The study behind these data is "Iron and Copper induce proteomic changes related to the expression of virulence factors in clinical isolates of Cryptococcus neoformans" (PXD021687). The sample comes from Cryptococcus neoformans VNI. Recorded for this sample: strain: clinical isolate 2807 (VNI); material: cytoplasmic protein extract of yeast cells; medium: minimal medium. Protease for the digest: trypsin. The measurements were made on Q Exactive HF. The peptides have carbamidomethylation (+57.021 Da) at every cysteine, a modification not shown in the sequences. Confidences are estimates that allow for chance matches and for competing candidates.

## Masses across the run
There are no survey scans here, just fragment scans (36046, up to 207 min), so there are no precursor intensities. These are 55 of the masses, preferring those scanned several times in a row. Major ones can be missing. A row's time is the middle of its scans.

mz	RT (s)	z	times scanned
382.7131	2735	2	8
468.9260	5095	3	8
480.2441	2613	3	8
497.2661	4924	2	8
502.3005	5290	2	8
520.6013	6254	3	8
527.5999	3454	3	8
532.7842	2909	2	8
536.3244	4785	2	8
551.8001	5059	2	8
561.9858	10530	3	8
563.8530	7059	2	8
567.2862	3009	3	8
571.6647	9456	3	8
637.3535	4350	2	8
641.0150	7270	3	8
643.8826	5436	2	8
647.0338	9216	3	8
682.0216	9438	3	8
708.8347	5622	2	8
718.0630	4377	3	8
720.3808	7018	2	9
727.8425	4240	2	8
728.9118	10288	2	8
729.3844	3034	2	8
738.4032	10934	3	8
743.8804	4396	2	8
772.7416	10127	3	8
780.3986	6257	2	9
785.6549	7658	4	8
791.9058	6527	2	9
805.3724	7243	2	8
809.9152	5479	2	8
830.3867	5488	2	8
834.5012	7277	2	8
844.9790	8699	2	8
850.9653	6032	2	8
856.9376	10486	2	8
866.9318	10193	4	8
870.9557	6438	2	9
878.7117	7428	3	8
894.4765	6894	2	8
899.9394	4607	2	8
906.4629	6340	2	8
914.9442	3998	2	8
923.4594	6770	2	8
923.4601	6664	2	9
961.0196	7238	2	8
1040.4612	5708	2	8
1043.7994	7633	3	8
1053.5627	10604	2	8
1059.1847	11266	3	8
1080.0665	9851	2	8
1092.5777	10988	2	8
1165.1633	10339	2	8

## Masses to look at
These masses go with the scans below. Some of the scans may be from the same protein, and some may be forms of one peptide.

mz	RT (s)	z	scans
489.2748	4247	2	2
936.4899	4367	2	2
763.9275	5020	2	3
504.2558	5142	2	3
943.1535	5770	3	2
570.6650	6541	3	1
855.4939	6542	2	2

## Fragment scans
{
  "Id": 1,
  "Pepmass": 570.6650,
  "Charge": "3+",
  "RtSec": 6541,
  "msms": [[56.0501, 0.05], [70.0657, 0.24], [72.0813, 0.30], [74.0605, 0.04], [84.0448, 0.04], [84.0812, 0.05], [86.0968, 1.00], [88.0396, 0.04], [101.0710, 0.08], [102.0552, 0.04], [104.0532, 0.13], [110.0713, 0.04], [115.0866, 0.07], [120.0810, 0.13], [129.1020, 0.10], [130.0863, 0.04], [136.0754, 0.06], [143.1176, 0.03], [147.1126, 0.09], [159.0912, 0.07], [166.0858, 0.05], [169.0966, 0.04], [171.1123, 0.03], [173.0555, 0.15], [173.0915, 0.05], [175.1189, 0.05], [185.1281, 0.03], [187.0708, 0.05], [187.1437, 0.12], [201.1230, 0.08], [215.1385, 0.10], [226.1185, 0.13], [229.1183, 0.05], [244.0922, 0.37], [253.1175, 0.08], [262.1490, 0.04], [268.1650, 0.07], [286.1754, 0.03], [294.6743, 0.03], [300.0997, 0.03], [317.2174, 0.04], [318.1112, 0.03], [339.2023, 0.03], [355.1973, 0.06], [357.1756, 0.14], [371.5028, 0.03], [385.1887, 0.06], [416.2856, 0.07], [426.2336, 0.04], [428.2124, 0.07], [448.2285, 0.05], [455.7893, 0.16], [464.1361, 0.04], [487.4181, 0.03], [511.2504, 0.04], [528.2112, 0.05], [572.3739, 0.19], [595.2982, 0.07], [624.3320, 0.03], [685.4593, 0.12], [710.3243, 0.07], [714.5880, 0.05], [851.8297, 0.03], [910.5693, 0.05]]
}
Putative peptide: DGALATLSAPQLGVVAVK 99%
Source protein: acetyl-CoA C-acetyltransferase (CNAG_02918, J9VME3)
Ion assignments:
L/I immonium: 86.10
b3: 244.09
V immonium: 72.08
P immonium: 70.07
y6: 572.37
y9++: 455.79
b2: 173.06
b4: 357.18
internal-PQ: 226.12
y7: 685.46
internal-TL-CO: 187.14
y1-H2O: 129.10
internal-TL: 215.14
y1: 147.11
internal-LS: 201.12
Q immonium: 101.07
internal-LAT-H2O: 268.17
b5: 428.21
y4: 416.29
internal-AT: 173.09
y9: 910.57
K-NH3 immonium: 84.08
y3: 317.22
y1++: 74.06
Q-NH3 immonium: 84.04
b6-H2O: 511.25
y1-NH3: 130.09
internal-AP: 169.10
a1: 88.04
internal-LG-CO: 143.12
b7-H2O: 624.33
internal-LAT: 286.18
internal-AL: 185.13
internal-PQL: 339.20
internal-LG: 171.11

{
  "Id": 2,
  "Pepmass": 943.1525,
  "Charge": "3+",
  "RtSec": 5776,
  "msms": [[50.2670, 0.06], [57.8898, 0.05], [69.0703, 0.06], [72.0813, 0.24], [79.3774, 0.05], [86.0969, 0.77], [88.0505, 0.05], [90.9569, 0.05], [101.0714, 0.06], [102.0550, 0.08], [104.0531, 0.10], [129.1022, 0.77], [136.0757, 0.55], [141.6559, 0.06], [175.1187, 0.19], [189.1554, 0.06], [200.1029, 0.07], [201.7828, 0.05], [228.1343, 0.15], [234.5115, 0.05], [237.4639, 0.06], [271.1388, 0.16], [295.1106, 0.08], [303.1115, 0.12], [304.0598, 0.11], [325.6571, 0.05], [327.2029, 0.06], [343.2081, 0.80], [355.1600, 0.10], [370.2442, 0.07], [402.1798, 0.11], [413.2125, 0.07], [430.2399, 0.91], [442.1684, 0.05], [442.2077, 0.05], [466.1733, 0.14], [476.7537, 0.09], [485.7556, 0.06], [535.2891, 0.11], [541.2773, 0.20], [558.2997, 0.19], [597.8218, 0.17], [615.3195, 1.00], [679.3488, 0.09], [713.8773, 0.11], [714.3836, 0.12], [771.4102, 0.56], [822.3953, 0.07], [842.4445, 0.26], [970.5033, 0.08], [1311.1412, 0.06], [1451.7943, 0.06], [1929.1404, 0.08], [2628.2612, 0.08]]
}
Putative peptide: AGIKPEQVEELYMGNVVQAGVGQSPAR 99%
Source protein: acetyl-CoA C-acetyltransferase (CNAG_02918, J9VME3)
Ion assignments:
y6: 615.32
y4: 430.24
y3: 343.21
L/I immonium: 86.10
y8: 771.41
Y immonium: 136.08
y9: 842.44
V immonium: 72.08
b10++: 541.28
y5: 558.30
y1: 175.12
b11++: 597.82
y5-NH3++: 271.14
internal-QV: 228.13
internal-YMGN: 466.17
internal-MGN: 303.11
y7: 714.38
internal-MGNV: 402.18
y11++: 535.29
internal-PEQ: 355.16
M immonium: 104.05
b12++: 679.35
b9++: 476.75
y10: 970.50
E immonium: 102.06
internal-YM: 295.11
b4: 370.24
y4-NH3: 413.21
internal-QA: 200.10
a2: 101.07
internal-VVQ: 327.20
y10++: 485.76

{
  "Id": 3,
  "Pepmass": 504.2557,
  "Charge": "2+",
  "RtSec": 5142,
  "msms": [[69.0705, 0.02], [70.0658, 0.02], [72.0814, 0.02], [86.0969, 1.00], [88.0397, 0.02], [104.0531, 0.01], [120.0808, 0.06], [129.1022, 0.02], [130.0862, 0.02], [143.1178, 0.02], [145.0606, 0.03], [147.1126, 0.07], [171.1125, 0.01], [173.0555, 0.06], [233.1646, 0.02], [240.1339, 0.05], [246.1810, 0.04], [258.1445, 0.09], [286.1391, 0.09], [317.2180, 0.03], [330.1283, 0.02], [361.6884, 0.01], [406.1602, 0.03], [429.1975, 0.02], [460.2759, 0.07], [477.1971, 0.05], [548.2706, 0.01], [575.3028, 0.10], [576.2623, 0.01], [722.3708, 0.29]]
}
Putative peptide: no peptide assigned

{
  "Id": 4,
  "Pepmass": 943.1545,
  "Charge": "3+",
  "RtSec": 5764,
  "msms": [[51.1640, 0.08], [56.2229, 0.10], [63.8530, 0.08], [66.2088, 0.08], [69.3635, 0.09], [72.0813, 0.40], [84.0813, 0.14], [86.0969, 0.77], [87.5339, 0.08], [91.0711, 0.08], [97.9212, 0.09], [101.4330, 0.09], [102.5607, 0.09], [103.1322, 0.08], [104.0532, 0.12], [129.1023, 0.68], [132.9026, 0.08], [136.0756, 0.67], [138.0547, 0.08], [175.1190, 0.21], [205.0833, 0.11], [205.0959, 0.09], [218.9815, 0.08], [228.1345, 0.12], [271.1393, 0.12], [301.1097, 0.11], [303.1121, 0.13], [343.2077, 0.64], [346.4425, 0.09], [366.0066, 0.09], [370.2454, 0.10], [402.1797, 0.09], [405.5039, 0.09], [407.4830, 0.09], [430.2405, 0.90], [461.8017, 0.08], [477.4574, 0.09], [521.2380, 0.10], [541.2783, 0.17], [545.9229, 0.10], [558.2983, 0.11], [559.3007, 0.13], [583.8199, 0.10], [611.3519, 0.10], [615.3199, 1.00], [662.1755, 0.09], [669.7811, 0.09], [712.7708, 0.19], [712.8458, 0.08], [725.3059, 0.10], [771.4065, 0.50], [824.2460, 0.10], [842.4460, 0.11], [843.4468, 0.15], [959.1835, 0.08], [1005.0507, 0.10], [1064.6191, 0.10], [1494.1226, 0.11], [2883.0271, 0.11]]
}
The same precursor as scan 2 and at about the same time. The peaks in common include scan 2's b10++, y1, y3, y4, y5, y6, y8 and y9.
Putative peptide: AGIKPEQVEELYMGNVVQAGVGQSPAR 90%
Source protein: acetyl-CoA C-acetyltransferase (CNAG_02918, J9VME3)
Ion assignments:
y6: 615.32
y4: 430.24
L/I immonium: 86.10
Y immonium: 136.08
y3: 343.21
y8: 771.41
V immonium: 72.08
y1: 175.12
b10++: 541.28
K-NH3 immonium: 84.08
internal-MGN: 303.11
M immonium: 104.05
y5-NH3++: 271.14
internal-QV: 228.13
y5: 558.30
y9: 842.45
b4: 370.25
internal-MGNV: 402.18

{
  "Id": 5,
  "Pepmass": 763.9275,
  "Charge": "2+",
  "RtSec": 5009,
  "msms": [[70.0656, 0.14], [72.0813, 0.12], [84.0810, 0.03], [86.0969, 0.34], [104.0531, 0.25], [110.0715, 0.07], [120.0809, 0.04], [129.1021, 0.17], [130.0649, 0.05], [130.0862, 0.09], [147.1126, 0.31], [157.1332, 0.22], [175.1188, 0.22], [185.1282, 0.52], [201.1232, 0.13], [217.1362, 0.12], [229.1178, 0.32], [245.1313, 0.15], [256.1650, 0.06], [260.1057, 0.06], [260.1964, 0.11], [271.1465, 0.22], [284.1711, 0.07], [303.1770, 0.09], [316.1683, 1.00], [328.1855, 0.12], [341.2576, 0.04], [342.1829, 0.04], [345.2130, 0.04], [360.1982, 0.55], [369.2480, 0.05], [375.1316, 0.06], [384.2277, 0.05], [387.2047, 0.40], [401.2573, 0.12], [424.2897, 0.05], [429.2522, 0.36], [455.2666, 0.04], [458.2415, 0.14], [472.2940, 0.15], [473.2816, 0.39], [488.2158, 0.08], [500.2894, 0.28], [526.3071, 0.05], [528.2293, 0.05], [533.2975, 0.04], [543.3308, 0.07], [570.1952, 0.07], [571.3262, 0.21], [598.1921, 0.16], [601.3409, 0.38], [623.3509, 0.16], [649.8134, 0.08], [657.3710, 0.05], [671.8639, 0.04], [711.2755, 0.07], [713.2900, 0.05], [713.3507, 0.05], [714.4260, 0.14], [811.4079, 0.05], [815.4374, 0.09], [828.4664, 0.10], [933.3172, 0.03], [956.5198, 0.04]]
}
Putative peptide: AIMLAAQNIQLGQR 99%
Source protein: acetyl-CoA C-acetyltransferase (CNAG_02918, J9VME3)
Ion assignments:
b3: 316.17
y3: 360.20
b2: 185.13
internal-MLAA: 387.20
y4: 473.28
y5: 601.34
b4: 429.25
L/I immonium: 86.10
b5: 500.29
M immonium: 104.05
a2: 157.13
y1: 175.12
b6: 571.33
a5: 472.29
internal-IM: 245.13
y6: 714.43
a4: 401.26
internal-IM-CO: 217.14
y7: 828.47
y2: 303.18
a6: 543.33
internal-LAA: 256.17
y12++: 671.86
y8: 956.52

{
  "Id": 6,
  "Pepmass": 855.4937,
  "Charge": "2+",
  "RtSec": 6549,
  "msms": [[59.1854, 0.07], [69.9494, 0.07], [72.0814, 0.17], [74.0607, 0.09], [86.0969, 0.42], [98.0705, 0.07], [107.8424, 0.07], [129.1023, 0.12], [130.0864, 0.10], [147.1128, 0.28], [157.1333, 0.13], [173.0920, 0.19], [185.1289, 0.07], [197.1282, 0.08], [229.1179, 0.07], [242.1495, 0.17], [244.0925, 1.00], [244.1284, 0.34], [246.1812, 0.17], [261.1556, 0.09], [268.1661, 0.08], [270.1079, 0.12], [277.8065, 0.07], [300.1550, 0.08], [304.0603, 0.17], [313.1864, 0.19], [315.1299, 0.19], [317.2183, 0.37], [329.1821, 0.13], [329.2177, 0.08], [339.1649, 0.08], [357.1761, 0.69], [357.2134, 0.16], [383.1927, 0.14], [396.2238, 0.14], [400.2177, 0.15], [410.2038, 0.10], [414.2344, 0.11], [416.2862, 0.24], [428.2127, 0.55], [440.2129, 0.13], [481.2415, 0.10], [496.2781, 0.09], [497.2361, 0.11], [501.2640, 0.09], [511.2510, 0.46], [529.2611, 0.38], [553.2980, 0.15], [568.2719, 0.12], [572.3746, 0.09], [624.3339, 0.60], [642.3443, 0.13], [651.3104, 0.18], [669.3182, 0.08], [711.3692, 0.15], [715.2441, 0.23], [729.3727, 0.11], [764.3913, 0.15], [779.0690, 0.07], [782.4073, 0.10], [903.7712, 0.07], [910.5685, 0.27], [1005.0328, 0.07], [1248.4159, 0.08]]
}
The same neutral mass as scan 1, in a different charge state and at about the same time. The peaks in common include scan 1's b3, b4, b5, y1, y3, y4, y6 and y9.
Putative peptide: DGALATLSAPQLGVVAVK 99%
Source protein: acetyl-CoA C-acetyltransferase (CNAG_02918, J9VME3)
Ion assignments:
b3: 244.09
b4: 357.18
b7-H2O: 624.33
b5: 428.21
b6-H2O: 511.25
L/I immonium: 86.10
b6: 529.26
y3: 317.22
y1: 147.11
y9: 910.57
y4: 416.29
internal-AT: 173.09
internal-GALA: 313.19
internal-QL: 242.15
V immonium: 72.08
y2: 246.18
internal-ALAT: 357.21
b8-H2O: 711.37
a5: 400.22
internal-PQLG: 396.22
a4: 329.18
b7: 642.34
internal-AL-CO: 157.13
y1-H2O: 129.10
b8: 729.37
b5-H2O: 410.20
b9-H2O: 782.41
y1-NH3: 130.09
y6: 572.37
T immonium: 74.06
a6: 501.26
b4-H2O: 339.16
internal-AL: 185.13

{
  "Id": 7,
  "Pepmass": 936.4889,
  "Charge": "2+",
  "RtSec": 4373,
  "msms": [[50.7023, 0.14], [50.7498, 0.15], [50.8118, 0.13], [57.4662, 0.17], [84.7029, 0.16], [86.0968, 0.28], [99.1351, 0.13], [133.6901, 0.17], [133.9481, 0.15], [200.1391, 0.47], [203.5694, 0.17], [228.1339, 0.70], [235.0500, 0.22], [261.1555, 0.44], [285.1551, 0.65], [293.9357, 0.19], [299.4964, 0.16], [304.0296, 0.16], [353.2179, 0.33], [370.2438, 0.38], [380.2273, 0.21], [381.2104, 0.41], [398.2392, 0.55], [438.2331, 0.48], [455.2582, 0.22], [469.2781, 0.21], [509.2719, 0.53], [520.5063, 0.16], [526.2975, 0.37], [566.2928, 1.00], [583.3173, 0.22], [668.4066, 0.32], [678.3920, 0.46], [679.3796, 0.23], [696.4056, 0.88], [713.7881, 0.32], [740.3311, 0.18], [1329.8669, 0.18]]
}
Putative peptide: QVGIGAGIPETSDATTINK 90%
Source protein: acetyl-CoA C-acetyltransferase (CNAG_02918, J9VME3)
Ion assignments:
b7-NH3: 566.29
b8: 696.41
b2: 228.13
b3: 285.16
b4: 398.24
b6-NH3: 509.27
b5-NH3: 438.23
a2: 200.14
b8-H2O: 678.39
y2: 261.16
b4-NH3: 381.21
a4: 370.24
b6: 526.30
a8: 668.41
L/I immonium: 86.10
b8-NH3: 679.38
b5: 455.26
b7: 583.32
b4-H2O: 380.23

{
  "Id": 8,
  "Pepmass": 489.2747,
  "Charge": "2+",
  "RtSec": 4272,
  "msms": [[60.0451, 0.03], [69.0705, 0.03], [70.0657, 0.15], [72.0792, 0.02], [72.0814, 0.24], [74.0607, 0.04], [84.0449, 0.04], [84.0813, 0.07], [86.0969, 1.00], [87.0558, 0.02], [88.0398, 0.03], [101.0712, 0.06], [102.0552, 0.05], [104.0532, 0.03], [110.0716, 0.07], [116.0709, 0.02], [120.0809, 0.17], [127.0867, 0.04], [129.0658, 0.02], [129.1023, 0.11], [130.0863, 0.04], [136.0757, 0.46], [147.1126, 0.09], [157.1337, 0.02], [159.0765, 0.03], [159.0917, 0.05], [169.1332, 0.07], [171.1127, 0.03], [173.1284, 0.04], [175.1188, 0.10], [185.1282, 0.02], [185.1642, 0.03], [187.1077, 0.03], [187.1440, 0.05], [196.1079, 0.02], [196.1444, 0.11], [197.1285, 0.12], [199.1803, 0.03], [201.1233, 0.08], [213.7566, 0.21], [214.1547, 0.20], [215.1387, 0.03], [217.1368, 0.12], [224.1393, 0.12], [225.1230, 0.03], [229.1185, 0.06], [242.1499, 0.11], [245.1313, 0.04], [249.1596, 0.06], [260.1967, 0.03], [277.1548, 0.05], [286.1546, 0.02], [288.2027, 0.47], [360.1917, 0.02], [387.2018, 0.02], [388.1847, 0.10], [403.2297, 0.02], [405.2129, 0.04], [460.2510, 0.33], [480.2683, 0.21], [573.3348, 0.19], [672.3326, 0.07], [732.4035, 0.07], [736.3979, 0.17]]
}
Putative peptide: QLYLGDLR 99%
Source protein: Uncharacterized protein (CNAG_01751, J9VUN6)
Ion assignments:
L/I immonium: 86.10
y2: 288.20
Y immonium: 136.08
y4: 460.25
precursor-H2O++: 480.27
a2: 214.15
y5: 573.33
y6: 736.40
b2-H2O: 224.14
b2: 242.15
b3-NH3: 388.18
y1: 175.12
internal-DL-CO: 201.12
b6-H2O: 672.33
internal-LY-CO: 249.16
internal-DL: 229.12
a1: 101.07
internal-LY: 277.15
Q-NH3 immonium: 84.04
b3: 405.21
D immonium: 88.04
b2-NH3: 225.12
internal-LG: 171.11
b3-H2O: 387.20
y3: 403.23
y6-NH3++: 360.19

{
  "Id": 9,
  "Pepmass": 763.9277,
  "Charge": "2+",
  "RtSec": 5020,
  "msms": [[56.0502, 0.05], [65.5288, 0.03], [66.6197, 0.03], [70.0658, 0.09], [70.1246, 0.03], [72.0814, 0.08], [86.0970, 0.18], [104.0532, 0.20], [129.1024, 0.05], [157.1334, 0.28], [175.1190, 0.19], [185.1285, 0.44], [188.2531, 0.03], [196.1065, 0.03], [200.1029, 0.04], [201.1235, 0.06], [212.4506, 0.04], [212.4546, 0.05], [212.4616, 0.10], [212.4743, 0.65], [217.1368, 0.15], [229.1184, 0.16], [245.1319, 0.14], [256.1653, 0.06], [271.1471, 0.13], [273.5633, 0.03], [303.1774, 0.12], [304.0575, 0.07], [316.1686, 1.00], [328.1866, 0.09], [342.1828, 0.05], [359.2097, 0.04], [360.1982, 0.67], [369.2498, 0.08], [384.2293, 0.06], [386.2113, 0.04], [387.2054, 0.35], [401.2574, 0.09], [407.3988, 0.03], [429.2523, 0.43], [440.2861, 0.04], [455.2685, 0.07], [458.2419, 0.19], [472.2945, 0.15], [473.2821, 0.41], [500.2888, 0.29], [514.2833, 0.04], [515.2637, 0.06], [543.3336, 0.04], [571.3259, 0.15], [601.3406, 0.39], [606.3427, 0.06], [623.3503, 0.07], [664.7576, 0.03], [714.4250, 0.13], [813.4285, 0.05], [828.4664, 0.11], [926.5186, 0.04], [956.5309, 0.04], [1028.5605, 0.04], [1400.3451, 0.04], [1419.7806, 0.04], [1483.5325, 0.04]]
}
The same precursor as scan 5 and at about the same time. Recurring here: scan 5's y1, y2, y3, y4, y5, y6, y7 and y8.
Putative peptide: AIMLAAQNIQLGQR 99%
Source protein: acetyl-CoA C-acetyltransferase (CNAG_02918, J9VME3)
Ion assignments:
b3: 316.17
y3: 360.20
b2: 185.13
b4: 429.25
y4: 473.28
y5: 601.34
internal-MLAA: 387.21
b5: 500.29
a2: 157.13
M immonium: 104.05
y1: 175.12
L/I immonium: 86.10
internal-IM-CO: 217.14
a5: 472.29
b6: 571.33
internal-IM: 245.13
y6: 714.43
y2: 303.18
y7: 828.47
a4: 401.26
y4-H2O: 455.27
internal-LAA: 256.17
y11++: 606.34
b8: 813.43
a6: 543.33
b9: 926.52
y8: 956.53
internal-AQ: 200.10
y9++: 514.28

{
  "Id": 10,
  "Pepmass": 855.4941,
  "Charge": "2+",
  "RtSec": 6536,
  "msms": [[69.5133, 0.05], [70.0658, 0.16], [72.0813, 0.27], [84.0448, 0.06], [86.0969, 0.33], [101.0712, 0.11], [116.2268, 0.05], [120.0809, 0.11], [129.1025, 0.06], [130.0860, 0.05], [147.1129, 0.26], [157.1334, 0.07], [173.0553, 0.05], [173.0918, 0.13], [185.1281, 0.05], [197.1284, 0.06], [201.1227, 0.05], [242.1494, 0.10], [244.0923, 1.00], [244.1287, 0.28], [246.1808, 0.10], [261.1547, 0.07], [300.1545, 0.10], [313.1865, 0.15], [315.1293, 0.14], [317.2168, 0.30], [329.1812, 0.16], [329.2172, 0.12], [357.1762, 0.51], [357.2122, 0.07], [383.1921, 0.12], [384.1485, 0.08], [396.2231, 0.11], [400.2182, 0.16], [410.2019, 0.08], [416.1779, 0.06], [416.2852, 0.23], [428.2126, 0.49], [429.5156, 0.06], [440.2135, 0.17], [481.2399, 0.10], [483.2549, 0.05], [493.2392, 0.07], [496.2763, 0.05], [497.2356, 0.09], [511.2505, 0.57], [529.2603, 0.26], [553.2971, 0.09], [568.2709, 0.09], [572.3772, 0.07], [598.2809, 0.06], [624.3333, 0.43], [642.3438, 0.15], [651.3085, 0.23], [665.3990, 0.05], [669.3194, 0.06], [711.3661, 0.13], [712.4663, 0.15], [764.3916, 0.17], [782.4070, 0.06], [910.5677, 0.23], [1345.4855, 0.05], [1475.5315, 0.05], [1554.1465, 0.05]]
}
The same neutral mass as scan 1, in a different charge state and at about the same time. Recurring here: that scan's b3, b4, b5, y1, y3, y4, y6 and y9.
Putative peptide: DGALATLSAPQLGVVAVK 99%
Source protein: acetyl-CoA C-acetyltransferase (CNAG_02918, J9VME3)
Ion assignments:
b3: 244.09
b6-H2O: 511.25
b4: 357.18
b5: 428.21
b7-H2O: 624.33
L/I immonium: 86.10
y3: 317.22
V immonium: 72.08
b6: 529.26
y1: 147.11
y9: 910.57
y4: 416.29
P immonium: 70.07
a4: 329.18
a5: 400.22
b7: 642.34
internal-GALA: 313.19
internal-AT: 173.09
b8-H2O: 711.37
internal-PQLG: 396.22
Q immonium: 101.07
internal-QL: 242.15
y2: 246.18
b5-H2O: 410.20
internal-ALAT: 357.21
internal-AL-CO: 157.13
y6: 572.38
y1-H2O: 129.10
Q-NH3 immonium: 84.04
b9-H2O: 782.41
internal-AL: 185.13
y1-NH3: 130.09
b2: 173.06
internal-LS: 201.12

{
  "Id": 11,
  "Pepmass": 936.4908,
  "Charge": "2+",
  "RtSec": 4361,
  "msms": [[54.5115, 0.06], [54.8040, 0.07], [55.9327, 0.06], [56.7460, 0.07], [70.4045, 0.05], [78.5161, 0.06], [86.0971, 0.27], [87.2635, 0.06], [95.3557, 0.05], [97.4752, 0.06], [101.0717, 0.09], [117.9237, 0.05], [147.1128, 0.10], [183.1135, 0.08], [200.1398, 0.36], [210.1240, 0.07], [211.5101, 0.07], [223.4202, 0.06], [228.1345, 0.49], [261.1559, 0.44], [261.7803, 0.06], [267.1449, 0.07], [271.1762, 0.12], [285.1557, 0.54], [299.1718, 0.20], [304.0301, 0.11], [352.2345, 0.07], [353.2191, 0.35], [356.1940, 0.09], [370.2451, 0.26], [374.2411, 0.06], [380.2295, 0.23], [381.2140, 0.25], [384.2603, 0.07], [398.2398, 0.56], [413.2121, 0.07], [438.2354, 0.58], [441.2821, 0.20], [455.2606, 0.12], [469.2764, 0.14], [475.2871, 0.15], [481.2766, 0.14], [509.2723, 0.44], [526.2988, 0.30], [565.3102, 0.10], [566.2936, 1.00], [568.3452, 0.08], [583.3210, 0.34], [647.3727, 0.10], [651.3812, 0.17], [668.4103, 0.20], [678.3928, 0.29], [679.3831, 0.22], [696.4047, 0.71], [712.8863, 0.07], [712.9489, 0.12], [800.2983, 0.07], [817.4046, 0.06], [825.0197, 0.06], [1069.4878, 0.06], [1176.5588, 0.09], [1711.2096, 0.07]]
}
Same precursor as scan 7 and at about the same time. Recurring here: scan 7's b2, b3, b4, b5, b6, b7, b8 and y2.
Putative peptide: QVGIGAGIPETSDATTINK 99%
Source protein: acetyl-CoA C-acetyltransferase (CNAG_02918, J9VME3)
Ion assignments:
b7-NH3: 566.29
b8: 696.40
b5-NH3: 438.24
b4: 398.24
b3: 285.16
b2: 228.13
y2: 261.16
b6-NH3: 509.27
a2: 200.14
b7: 583.32
b6: 526.30
b8-H2O: 678.39
L/I immonium: 86.10
a4: 370.25
b4-NH3: 381.21
b4-H2O: 380.23
b8-NH3: 679.38
a8: 668.41
internal-GIGA: 299.17
y4: 475.29
b5: 455.26
y1: 147.11
b7-H2O: 565.31
y6: 647.37
a1: 101.07
b2-H2O: 210.12
b3-H2O: 267.14
y3: 374.24

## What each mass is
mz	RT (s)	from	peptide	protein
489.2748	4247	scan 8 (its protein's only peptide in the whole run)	QLYLGDLR	Uncharacterized protein (J9VUN6) (rests on one peptide)
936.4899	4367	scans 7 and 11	QVGIGAGIPETSDATTINK	acetyl-CoA C-acetyltransferase (J9VME3)
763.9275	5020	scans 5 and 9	AIMLAAQNIQLGQR	acetyl-CoA C-acetyltransferase (J9VME3)
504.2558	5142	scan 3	unknown	-
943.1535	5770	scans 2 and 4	AGIKPEQVEELYMGNVVQAGVGQSPAR	acetyl-CoA C-acetyltransferase (J9VME3)
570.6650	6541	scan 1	DGALATLSAPQLGVVAVK	acetyl-CoA C-acetyltransferase (J9VME3)
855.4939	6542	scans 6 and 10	DGALATLSAPQLGVVAVK	acetyl-CoA C-acetyltransferase (J9VME3)

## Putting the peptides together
- Scans 1, 2, 4, 5, 6, 7, 9, 10 and 11: 4 peptides of acetyl-CoA C-acetyltransferase (CNAG_02918, J9VME3). These scans cover residues 36-53, 59-104 and 112-125 of its 406 residues.